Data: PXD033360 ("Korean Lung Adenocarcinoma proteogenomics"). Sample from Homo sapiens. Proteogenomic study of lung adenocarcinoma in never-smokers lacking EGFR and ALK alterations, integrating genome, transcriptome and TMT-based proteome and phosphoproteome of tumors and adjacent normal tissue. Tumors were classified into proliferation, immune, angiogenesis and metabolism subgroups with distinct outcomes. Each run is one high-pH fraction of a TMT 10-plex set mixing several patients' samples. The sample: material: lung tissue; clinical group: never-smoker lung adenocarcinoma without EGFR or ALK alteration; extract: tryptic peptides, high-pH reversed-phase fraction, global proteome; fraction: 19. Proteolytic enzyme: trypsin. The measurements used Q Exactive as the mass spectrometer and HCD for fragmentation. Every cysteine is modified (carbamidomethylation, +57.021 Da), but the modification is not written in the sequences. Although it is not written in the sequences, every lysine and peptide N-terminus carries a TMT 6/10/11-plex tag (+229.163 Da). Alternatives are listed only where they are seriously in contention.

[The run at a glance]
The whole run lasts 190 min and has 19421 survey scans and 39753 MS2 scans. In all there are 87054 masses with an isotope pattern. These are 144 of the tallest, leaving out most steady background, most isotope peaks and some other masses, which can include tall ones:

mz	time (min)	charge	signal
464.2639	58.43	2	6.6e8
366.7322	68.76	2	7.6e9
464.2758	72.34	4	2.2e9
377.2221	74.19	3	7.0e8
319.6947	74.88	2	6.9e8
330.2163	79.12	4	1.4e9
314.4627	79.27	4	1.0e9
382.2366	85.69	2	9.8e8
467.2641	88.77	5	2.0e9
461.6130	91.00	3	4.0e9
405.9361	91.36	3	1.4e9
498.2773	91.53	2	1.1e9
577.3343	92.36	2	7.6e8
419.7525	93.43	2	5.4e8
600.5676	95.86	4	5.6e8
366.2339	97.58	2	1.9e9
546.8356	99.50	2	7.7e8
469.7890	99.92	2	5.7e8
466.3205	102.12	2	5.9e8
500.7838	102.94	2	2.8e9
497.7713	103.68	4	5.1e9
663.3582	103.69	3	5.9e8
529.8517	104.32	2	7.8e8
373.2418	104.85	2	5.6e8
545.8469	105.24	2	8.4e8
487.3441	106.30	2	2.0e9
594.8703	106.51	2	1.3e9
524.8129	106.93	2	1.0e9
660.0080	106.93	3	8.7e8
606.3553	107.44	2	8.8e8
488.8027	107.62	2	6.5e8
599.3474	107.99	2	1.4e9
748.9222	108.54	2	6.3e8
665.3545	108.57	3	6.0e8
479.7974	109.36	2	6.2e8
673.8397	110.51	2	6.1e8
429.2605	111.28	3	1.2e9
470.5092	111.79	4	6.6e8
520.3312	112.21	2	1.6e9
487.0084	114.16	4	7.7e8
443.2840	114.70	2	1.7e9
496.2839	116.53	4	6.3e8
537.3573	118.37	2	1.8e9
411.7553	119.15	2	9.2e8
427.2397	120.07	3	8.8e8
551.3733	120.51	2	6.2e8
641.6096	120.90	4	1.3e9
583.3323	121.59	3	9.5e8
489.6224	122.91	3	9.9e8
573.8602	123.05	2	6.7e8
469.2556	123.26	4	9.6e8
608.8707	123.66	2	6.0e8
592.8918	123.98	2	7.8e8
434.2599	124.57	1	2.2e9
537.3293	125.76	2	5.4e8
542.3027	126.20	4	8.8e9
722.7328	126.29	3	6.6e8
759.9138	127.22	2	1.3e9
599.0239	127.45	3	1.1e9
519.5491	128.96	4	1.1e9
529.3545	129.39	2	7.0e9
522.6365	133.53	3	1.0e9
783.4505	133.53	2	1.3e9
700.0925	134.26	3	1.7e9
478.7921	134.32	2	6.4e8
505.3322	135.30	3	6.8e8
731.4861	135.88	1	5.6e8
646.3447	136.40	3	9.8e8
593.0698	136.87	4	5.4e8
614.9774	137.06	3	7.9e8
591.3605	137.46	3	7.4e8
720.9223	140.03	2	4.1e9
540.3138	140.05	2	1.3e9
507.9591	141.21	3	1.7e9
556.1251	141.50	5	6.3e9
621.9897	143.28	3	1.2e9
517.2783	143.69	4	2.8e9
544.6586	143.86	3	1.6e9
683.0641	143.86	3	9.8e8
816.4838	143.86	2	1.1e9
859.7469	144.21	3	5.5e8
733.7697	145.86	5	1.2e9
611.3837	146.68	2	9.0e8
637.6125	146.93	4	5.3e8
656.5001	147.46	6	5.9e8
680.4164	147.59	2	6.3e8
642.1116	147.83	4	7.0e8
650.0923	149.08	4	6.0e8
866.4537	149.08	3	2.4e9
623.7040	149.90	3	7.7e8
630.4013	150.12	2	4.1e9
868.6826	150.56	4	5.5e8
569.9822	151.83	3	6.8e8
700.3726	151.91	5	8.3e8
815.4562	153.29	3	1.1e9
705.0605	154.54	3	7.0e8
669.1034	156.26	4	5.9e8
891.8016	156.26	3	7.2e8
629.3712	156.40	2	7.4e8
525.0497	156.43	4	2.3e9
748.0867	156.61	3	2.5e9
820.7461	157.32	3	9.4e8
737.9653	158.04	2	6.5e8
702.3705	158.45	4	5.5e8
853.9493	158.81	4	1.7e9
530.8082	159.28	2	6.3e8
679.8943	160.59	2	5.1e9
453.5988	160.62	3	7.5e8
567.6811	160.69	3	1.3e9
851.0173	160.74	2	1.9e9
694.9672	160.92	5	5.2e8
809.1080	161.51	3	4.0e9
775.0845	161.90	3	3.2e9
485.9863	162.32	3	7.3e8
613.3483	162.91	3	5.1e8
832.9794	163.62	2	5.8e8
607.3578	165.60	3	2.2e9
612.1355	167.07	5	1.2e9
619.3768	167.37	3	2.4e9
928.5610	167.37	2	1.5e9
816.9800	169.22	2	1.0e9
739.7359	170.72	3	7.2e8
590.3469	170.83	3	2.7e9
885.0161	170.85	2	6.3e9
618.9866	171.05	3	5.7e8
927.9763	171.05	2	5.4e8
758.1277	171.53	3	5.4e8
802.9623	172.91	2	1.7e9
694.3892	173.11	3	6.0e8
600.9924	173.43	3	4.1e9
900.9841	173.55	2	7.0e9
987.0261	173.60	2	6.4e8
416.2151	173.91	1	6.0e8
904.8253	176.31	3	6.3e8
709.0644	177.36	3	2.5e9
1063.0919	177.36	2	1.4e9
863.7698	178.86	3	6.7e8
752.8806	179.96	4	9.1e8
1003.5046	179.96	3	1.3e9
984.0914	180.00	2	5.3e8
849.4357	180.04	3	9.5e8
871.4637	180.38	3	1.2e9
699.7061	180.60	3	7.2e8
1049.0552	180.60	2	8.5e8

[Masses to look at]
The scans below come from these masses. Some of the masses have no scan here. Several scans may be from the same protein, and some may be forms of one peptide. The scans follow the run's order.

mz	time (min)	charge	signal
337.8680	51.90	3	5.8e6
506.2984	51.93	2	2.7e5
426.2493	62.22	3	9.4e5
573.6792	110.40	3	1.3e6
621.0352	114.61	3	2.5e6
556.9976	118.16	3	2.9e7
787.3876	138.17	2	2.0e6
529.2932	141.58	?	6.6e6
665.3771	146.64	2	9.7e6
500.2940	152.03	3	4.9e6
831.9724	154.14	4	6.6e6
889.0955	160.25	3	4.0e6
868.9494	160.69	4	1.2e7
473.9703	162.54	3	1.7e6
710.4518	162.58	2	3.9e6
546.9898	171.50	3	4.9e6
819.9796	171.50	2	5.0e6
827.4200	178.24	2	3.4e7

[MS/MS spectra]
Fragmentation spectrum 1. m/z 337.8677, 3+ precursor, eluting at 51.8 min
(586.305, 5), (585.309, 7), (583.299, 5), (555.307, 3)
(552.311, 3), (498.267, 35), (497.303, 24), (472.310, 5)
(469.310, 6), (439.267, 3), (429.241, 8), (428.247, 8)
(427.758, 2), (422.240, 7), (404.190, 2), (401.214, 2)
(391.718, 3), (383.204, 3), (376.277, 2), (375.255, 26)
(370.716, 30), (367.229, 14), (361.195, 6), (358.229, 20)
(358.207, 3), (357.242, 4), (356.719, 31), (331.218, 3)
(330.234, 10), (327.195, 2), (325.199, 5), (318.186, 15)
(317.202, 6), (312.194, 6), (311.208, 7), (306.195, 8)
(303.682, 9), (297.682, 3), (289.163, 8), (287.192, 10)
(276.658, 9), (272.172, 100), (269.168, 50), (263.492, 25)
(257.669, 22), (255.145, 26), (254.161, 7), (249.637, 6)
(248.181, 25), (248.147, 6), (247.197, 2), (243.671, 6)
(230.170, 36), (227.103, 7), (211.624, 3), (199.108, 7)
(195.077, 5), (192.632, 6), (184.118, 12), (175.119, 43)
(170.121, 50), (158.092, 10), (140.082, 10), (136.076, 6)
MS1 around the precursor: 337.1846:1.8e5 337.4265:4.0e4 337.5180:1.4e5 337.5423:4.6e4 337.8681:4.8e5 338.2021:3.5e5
ID: GARPEPR, 99%
Protein: Lipase maturation factor 1 (LMF1, Q96S06)
Assigned peaks: 272.172 -> y2, 175.119 -> y1, 230.170 -> intact tag, 498.267 -> y4, 370.716 -> b5++, 255.145 -> y2-NH3, 497.303 -> b3-NH3, 257.669 -> b3++, 358.229 -> b2, 158.092 -> y1-NH3, 330.234 -> a2, 287.192 -> b1, 306.195 -> b4++, 227.103 -> int. PE, 254.161 -> y2-H2O, 199.108 -> int. PE-CO, 249.637 -> y4++, 325.199 -> int. ARP, 383.204 -> y3-H2O, 297.682 -> b4-NH3++, 401.214 -> y3

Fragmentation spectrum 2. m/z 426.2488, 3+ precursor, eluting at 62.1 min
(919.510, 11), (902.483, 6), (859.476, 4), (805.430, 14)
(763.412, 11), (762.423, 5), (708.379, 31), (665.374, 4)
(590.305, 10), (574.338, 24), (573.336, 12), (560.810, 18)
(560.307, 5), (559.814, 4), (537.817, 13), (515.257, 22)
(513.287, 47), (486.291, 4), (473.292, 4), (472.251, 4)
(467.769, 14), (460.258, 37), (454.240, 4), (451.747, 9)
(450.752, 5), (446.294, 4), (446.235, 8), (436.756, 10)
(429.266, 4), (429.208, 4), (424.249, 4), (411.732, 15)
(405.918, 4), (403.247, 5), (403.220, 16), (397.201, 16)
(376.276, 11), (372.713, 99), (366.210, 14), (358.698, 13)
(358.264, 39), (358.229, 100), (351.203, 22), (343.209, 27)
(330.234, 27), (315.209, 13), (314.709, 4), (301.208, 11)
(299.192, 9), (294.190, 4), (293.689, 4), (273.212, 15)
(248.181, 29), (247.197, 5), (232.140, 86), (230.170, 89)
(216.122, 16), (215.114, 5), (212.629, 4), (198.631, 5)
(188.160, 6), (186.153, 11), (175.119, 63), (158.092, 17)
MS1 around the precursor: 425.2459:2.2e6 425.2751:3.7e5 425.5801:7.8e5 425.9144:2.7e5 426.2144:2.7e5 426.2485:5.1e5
ID: QPPPREPAR, 98%
Protein: GRB10-interacting GYF protein 1 (GIGYF1, O75420)
Assigned peaks: 358.229 -> b1, 230.170 -> intact tag, 175.119 -> y1, 460.258 -> y8++, 708.379 -> y6-NH3, 343.209 -> y3, 330.234 -> a1, 158.092 -> y1-NH3, 403.220 -> y7-NH3++, 411.732 -> y7++, 805.430 -> y7-NH3, 467.769 -> b6++, 919.510 -> y8, 451.747 -> y8-NH3++, 902.483 -> y8-NH3, 403.247 -> b5++, 472.251 -> y4, 454.240 -> y4-H2O

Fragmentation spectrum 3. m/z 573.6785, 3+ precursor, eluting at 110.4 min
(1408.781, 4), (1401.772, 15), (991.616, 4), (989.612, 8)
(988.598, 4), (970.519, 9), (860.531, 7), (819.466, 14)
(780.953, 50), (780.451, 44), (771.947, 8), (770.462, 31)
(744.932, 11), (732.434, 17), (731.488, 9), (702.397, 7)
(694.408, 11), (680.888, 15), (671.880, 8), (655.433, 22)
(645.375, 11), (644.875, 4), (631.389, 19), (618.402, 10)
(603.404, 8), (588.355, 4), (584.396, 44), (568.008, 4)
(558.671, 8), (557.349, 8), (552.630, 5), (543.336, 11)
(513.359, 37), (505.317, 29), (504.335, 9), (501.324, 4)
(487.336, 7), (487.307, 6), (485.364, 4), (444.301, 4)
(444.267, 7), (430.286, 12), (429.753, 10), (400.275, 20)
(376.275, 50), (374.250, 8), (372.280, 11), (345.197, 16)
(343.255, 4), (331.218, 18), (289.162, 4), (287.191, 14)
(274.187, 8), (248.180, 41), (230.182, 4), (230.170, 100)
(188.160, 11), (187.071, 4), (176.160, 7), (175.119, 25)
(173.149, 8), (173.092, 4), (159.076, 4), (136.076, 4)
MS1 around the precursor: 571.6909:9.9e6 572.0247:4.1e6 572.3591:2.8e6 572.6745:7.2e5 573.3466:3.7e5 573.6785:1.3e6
ID: TVASGGRELIEK isolated at M+1, 99%
Protein: Unconventional myosin-Ig (MYO1G, B0I1T2)
Assigned peaks: 230.170 -> intact tag, 376.275 -> y1, 505.317 -> y2, 331.218 -> b1, 430.286 -> b2, 694.408 -> y11++, 645.375 -> b5, 618.402 -> y3, 429.753 -> b7++, 970.519 -> b8-NH3, 731.488 -> y4, 671.880 -> b11++, 702.397 -> b6, 860.531 -> y5, 487.307 -> y2-H2O, 501.324 -> b3, 588.355 -> b4, 644.875 -> y10++

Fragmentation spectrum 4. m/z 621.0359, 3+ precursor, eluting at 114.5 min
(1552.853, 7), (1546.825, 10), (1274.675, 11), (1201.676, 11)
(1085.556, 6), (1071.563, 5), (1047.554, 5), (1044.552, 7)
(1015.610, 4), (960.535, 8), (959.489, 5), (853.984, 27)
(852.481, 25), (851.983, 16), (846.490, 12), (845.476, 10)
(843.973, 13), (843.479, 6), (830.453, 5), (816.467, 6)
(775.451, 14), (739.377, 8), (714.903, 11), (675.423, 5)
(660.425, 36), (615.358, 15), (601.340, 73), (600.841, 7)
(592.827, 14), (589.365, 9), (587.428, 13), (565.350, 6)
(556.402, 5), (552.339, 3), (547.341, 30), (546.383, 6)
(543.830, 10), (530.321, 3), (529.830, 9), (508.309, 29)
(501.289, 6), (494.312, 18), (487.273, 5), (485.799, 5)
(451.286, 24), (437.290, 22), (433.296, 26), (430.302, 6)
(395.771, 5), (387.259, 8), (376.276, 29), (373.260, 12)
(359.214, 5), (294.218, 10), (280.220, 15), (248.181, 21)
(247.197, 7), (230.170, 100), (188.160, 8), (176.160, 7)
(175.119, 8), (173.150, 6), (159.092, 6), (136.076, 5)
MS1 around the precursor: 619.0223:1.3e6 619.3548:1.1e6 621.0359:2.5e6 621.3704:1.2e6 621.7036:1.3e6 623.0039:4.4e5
ID: KWQNADLNGK, 99%
Protein: Insulin-degrading enzyme (IDE, P14735)
Assigned peaks: 230.170 -> intact tag, 601.340 -> b6++, 660.425 -> y4, 547.341 -> y3, 376.276 -> y1, 508.309 -> b4++, 433.296 -> y2, 451.286 -> b3++, 615.358 -> prec-NH3+++, 775.451 -> y5, 592.827 -> b6-NH3++, 587.428 -> b1, 846.490 -> y6, 1274.675 -> y9, 714.903 -> b8++, 1201.676 -> b6, 543.830 -> b5++, 294.218 -> b1++, 960.535 -> y7, 387.259 -> b2++, 159.092 -> immonium W, 1071.563 -> y8-NH3, 1015.610 -> b4

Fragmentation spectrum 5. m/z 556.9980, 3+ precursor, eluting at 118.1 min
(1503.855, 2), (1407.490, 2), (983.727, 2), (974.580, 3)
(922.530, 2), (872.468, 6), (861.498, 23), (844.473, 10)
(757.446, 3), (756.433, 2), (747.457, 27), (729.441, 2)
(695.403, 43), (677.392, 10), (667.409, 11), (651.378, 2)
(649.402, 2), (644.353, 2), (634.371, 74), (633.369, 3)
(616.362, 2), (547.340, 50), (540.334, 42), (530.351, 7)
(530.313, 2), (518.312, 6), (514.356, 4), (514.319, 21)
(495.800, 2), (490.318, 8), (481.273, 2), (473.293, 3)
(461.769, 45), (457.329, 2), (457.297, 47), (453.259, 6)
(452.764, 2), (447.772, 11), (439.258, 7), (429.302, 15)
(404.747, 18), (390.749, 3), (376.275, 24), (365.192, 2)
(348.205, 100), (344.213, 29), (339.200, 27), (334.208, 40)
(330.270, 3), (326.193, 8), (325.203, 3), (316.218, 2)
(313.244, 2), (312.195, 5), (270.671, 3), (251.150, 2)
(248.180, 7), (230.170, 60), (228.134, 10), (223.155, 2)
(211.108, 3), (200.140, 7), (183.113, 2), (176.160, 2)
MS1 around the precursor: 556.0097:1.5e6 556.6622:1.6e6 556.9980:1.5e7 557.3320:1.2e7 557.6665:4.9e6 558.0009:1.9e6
ID: NLTHLNLSGNK, 99%
Protein: Acidic leucine-rich nuclear phosphoprotein 32 family member A (ANP32A, P39687) (or a close relative)
Assigned peaks: 348.205 -> b4++, 634.371 -> y4, 230.170 -> intact tag, 547.340 -> y3, 457.297 -> b2, 461.769 -> b6++, 695.403 -> b4, 540.334 -> b3-H2O, 344.213 -> b1, 747.457 -> y5, 339.200 -> b4-H2O++, 376.275 -> y1, 861.498 -> y6, 404.747 -> b5++, 429.302 -> a2, 667.409 -> a4, 677.392 -> b4-H2O, 228.134 -> int. LN, 844.473 -> y6-NH3, 490.318 -> y2, 530.351 -> a3, 200.140 -> int. LN-CO, 518.312 -> b7++, 453.259 -> b6-NH3++, 974.580 -> y7, 473.293 -> y2-NH3, 530.313 -> y3-NH3, 616.362 -> y4-H2O, 316.218 -> a1, 223.155 -> int. HL-CO, 729.441 -> y5-H2O, 365.192 -> int. HLN, 251.150 -> int. HL, 922.530 -> b6, 452.764 -> b6-H2O++

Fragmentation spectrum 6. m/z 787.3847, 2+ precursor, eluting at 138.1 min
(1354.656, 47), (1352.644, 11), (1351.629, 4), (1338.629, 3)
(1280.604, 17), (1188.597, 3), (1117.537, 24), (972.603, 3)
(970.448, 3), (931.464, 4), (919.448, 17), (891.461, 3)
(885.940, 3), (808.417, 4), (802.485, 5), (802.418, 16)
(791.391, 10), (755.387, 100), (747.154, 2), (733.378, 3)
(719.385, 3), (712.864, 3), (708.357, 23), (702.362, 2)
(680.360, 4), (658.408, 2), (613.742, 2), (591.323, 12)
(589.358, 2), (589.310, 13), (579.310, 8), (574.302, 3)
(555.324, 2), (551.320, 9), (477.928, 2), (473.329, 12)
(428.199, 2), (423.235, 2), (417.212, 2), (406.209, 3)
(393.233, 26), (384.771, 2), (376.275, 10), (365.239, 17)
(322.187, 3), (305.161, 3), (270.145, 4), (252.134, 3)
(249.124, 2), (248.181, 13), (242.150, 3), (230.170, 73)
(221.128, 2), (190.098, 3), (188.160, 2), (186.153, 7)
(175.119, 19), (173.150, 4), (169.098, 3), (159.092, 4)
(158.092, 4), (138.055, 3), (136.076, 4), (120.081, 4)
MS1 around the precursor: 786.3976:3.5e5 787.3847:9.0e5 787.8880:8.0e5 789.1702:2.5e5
ID: YWEM[+15.9949]QPATFR, 99%
Protein: Asporin (ASPN, Q9BXN1)
Assigned peaks: 755.387 -> prec-CH4SO++, 230.170 -> intact tag, 393.233 -> b1, 1117.537 -> y9-CH4SO, 708.357 -> b3, 175.119 -> y1, 919.448 -> b5-CH4SO, 365.239 -> a1, 802.418 -> y7-CH4SO, 591.323 -> y5, 791.391 -> b4-CH4SO, 551.320 -> a2, 579.310 -> b2, 159.092 -> immonium W, 931.464 -> y8-CH4SO, 120.081 -> immonium F, 158.092 -> y1-NH3, 270.145 -> int. PAT, 136.076 -> immonium Y, 680.360 -> a3, 305.161 -> y2-NH3, 719.385 -> y6, 252.134 -> int. PAT-H2O, 406.209 -> y3-NH3, 574.302 -> y5-NH3, 322.187 -> y2, 702.362 -> y6-NH3, 423.235 -> y3, 417.212 -> int. PATF

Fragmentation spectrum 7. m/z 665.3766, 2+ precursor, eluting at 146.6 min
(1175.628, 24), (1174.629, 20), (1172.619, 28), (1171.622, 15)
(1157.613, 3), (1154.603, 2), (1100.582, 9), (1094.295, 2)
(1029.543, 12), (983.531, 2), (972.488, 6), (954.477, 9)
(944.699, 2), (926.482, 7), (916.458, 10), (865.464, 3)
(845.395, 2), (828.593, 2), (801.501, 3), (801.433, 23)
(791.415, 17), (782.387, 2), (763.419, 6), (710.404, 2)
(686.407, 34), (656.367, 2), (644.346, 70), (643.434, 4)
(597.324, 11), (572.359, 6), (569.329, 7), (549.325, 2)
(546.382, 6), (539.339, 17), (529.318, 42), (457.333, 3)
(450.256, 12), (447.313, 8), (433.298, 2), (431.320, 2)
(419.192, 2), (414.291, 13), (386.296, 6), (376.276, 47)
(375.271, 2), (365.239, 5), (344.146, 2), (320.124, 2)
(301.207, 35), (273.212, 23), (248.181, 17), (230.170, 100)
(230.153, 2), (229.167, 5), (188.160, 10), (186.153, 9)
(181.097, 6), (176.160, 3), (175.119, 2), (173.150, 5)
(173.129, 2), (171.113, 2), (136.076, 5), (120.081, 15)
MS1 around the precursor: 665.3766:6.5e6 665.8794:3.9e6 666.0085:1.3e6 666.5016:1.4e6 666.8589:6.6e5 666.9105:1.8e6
ID: ALDDFYK, 99%
Protein: Protein pelota homolog (PELO, Q9BRX2)
Assigned peaks: 230.170 -> intact tag, 644.346 -> b4, 376.276 -> y1, 529.318 -> b3, 301.207 -> b1, 686.407 -> y3, 273.212 -> a1, 801.433 -> y4, 539.339 -> y2, 791.415 -> b5, 120.081 -> immonium F, 414.291 -> b2, 1029.543 -> y6, 916.458 -> y5, 954.477 -> b6, 926.482 -> a6, 386.296 -> a2, 763.419 -> a5, 136.076 -> immonium Y, 656.367 -> prec-H2O++, 344.146 -> int. LDD

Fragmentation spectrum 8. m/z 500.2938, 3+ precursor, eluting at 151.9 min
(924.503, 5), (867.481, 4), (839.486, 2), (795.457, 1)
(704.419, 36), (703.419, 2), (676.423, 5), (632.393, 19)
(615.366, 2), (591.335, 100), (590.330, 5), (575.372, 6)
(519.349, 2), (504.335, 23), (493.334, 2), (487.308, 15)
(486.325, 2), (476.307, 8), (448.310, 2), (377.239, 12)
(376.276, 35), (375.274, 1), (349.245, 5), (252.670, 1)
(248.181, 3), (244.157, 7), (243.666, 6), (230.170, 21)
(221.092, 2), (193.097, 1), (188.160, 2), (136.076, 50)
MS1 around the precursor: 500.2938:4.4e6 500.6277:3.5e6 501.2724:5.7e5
ID: FVDLYGAQK, 99%
Protein: Trifunctional enzyme subunit alpha, mitochondrial (HADHA, P40939)
Assigned peaks: 591.335 -> b3, 136.076 -> immonium Y, 704.419 -> b4, 376.276 -> y1, 504.335 -> y2, 230.170 -> intact tag, 632.393 -> y4, 487.308 -> y2-NH3, 377.239 -> b1, 476.307 -> b2, 244.157 -> y2-NH3++, 575.372 -> y3, 924.503 -> b6, 676.423 -> a4, 349.245 -> a1, 867.481 -> b5, 221.092 -> int. YG, 448.310 -> a2, 486.325 -> y2-H2O, 615.366 -> y4-NH3, 839.486 -> a5, 252.670 -> y2++, 795.457 -> y5, 193.097 -> int. YG-CO

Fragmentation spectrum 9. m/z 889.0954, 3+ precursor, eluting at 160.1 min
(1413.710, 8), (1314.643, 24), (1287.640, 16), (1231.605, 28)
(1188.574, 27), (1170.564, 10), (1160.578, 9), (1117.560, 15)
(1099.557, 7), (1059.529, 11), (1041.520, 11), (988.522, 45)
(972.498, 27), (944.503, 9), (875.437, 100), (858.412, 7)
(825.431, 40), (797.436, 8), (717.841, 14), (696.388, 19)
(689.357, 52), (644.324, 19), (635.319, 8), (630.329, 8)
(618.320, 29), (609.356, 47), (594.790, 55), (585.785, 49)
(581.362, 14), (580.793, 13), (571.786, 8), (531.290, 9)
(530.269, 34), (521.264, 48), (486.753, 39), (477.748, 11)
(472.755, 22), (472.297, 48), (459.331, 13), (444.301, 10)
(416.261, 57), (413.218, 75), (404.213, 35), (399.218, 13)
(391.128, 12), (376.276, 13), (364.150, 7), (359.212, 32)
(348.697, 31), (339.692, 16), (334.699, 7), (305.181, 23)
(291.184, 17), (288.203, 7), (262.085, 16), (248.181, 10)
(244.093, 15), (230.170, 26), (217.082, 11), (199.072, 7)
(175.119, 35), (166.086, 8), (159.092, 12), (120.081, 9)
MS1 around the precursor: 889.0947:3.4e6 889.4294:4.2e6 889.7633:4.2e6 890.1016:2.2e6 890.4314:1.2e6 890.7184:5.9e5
ID: ELHSEFSEVM[+15.9949]NEIWASDQIR, 99%
Protein: Trifunctional enzyme subunit alpha, mitochondrial (HADHA, P40939)
Assigned peaks: 875.437 -> y7, 413.218 -> b5++, 416.261 -> y3, 594.790 -> b8++, 689.357 -> y6, 585.785 -> b8-H2O++, 472.297 -> b2, 521.264 -> b7-H2O++, 609.356 -> b3, 988.522 -> y8, 825.431 -> b5, 486.753 -> b6++, 404.213 -> b5-H2O++, 175.119 -> y1, 530.269 -> b7++, 359.212 -> b1, 348.697 -> b4++, 618.320 -> y5, 1231.605 -> y10, 1188.574 -> b8, 972.498 -> b6, 230.170 -> intact tag, 1314.643 -> y11-CH4SO, 305.181 -> b3++, 644.324 -> b9++, 696.388 -> b4, 339.692 -> b4-H2O++, 1287.640 -> b9, 262.085 -> int. M[+15.9949]N, 1117.560 -> y9, 244.093 -> int. NE, 717.841 -> b10++, 581.362 -> a3, 391.128 -> int. M[+15.9949]NE, 159.092 -> immonium W, 477.748 -> b6-H2O++, 217.082 -> int. SE, 1059.529 -> b7, 1041.520 -> b7-H2O, 444.301 -> a2, 1170.564 -> b8-H2O, 120.081 -> immonium F, 944.503 -> a6, 1160.578 -> a8, 531.290 -> y4, 1413.710 -> y12-CH4SO, 797.436 -> a5, 635.319 -> b9-H2O++, 364.150 -> int. SEF, 1099.557 -> y9-H2O, 858.412 -> y7-NH3, 288.203 -> y2, 199.072 -> int. SE-H2O

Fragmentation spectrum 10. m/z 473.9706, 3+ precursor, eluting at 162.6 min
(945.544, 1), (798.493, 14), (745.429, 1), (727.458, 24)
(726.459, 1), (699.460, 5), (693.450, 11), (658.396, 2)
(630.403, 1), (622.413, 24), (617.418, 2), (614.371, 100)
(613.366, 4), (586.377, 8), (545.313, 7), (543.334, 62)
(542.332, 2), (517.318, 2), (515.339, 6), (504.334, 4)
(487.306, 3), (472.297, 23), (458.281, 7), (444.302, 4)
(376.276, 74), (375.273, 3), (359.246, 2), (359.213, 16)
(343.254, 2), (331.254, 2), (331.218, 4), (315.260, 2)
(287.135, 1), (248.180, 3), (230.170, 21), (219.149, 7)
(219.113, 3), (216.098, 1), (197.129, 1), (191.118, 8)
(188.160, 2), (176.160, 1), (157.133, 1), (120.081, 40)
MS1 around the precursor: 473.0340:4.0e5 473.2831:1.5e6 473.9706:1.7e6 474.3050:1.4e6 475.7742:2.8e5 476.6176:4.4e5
ID: ELAAIAFVK, 99%
Protein: FHF complex subunit HOOK interacting protein 2A (FHIP2A, Q5W0V3) (or a close relative)
Assigned peaks: 614.371 -> b4, 376.276 -> y1, 543.334 -> b3, 120.081 -> immonium F, 622.413 -> y3, 727.458 -> b5, 472.297 -> b2, 230.170 -> intact tag, 359.213 -> b1, 798.493 -> b6, 693.450 -> y4, 586.377 -> a4, 191.118 -> int. AF-CO, 515.339 -> a3, 699.460 -> a5, 444.302 -> a2, 331.218 -> a1, 219.113 -> int. AF, 359.246 -> y1-NH3

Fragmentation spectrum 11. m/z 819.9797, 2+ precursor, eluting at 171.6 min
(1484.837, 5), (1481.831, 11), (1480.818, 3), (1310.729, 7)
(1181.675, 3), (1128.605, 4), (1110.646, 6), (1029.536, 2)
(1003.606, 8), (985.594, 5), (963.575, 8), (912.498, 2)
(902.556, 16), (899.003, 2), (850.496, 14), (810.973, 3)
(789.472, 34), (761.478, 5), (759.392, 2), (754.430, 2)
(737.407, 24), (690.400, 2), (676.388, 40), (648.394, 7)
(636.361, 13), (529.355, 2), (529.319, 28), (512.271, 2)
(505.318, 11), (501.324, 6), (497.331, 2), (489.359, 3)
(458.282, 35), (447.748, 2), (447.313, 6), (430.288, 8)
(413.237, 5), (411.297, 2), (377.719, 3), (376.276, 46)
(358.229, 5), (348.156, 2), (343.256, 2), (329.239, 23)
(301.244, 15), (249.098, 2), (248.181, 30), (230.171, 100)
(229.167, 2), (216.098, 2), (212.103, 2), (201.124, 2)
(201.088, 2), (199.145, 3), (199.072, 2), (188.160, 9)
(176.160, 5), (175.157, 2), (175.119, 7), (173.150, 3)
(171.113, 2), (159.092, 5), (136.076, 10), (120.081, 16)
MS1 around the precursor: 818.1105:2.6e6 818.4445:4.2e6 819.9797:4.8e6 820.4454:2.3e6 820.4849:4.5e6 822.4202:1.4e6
ID: VEAFLITMEK, 99%
Protein: Insulin-degrading enzyme (IDE, P14735)
Assigned peaks: 230.171 -> intact tag, 376.276 -> y1, 676.388 -> b4, 458.282 -> b2, 789.472 -> b5, 529.319 -> b3, 737.407 -> y4, 329.239 -> b1, 120.081 -> immonium F, 902.556 -> b6, 301.244 -> a1, 850.496 -> y5, 636.361 -> y3, 505.318 -> y2, 430.288 -> a2, 1003.606 -> b7, 963.575 -> y6, 648.394 -> a4, 1310.729 -> y9, 501.324 -> a3, 1110.646 -> y7, 761.478 -> a5, 985.594 -> b7-H2O, 810.973 -> prec-H2O++, 1181.675 -> y8, 201.088 -> int. EA, 348.156 -> int. EAF

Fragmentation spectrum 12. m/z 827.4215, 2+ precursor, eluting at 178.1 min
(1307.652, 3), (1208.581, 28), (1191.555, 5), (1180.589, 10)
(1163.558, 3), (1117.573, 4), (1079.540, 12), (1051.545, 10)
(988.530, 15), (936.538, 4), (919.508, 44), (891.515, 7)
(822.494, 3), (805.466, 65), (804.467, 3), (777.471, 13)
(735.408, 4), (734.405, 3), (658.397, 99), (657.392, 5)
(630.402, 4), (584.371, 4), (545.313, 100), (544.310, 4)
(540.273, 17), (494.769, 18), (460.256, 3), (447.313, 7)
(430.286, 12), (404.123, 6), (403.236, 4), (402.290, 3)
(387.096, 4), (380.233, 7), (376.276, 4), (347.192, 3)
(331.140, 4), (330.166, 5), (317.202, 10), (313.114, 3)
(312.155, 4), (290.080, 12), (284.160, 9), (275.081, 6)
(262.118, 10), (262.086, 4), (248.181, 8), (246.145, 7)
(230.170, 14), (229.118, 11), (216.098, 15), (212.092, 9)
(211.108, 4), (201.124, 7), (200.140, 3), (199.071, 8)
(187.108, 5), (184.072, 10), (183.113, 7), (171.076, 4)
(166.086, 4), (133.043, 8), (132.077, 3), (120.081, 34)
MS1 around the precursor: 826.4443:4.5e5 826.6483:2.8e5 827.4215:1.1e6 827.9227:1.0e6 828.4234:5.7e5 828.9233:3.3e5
ID: SLDLFNCEVTNL, 99%
Protein: Acidic leucine-rich nuclear phosphoprotein 32 family member A (ANP32A, P39687) (or a close relative)
Assigned peaks: 545.313 -> b3, 658.397 -> b4, 805.466 -> b5, 919.508 -> b6, 120.081 -> immonium F, 1208.581 -> b8, 216.098 -> int. TN, 230.170 -> intact tag, 777.471 -> a5, 290.080 -> int. CE, 430.286 -> b2, 1079.540 -> b7, 229.118 -> y2-NH3, 1051.545 -> a7, 317.202 -> b1, 262.118 -> int. FN, 1180.589 -> a8, 133.043 -> immonium C(cam), 183.113 -> int. VT-H2O, 246.145 -> y2, 201.124 -> int. VT, 891.515 -> a6, 404.123 -> int. NCE, 275.081 -> int. NC, 330.166 -> y3-NH3, 1191.555 -> b8-NH3, 262.086 -> int. CE-CO, 630.402 -> a4, 402.290 -> a2, 347.192 -> y3, 1307.652 -> b9

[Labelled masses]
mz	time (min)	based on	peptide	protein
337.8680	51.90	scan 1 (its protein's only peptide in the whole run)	GARPEPR	LMF1 (rests on one peptide)
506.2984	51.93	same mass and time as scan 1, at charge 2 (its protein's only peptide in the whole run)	GARPEPR	LMF1 (rests on one peptide)
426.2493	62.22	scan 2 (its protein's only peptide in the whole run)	QPPPREPAR	GIGYF1 (rests on one peptide)
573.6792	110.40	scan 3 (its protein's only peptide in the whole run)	TVASGGRELIEK isolated at M+1	MYO1G (rests on one peptide)
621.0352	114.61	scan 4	KWQNADLNGK	IDE
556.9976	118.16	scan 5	NLTHLNLSGNK	ANP32A (or a close relative)
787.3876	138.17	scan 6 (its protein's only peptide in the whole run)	YWEM[+15.9949]QPATFR	ASPN (rests on one peptide)
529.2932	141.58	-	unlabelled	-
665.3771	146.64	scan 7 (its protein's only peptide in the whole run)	ALDDFYK	PELO (rests on one peptide)
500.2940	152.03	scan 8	FVDLYGAQK	HADHA
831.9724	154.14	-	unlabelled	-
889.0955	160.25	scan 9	ELHSEFSEVM[+15.9949]NEIWASDQIR	HADHA
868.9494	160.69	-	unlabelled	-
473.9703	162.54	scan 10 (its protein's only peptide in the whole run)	ELAAIAFVK	FHIP2A (or a close relative) (rests on one peptide)
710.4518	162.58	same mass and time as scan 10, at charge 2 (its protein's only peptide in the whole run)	ELAAIAFVK	FHIP2A (or a close relative) (rests on one peptide)
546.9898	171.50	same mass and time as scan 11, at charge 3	VEAFLITMEK	IDE
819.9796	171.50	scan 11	VEAFLITMEK	IDE
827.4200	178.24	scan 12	SLDLFNCEVTNL	ANP32A (or a close relative)

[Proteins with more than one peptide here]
- Scans 4 and 11: 2 peptides of Insulin-degrading enzyme (IDE, P14735). These scans cover residues 512-521 and 863-872 of its 1019 residues.
- Scans 5 and 12: 2 peptides of Acidic leucine-rich nuclear phosphoprotein 32 family member A (ANP32A, P39687). These scans cover residues 89-99 and 117-128 of its 249 residues. Each could also come from a close relative.
- Scans 8 and 9: 2 peptides of Trifunctional enzyme subunit alpha, mitochondrial (HADHA, P40939). These scans cover residues 67-86 and 720-728 of its 763 residues.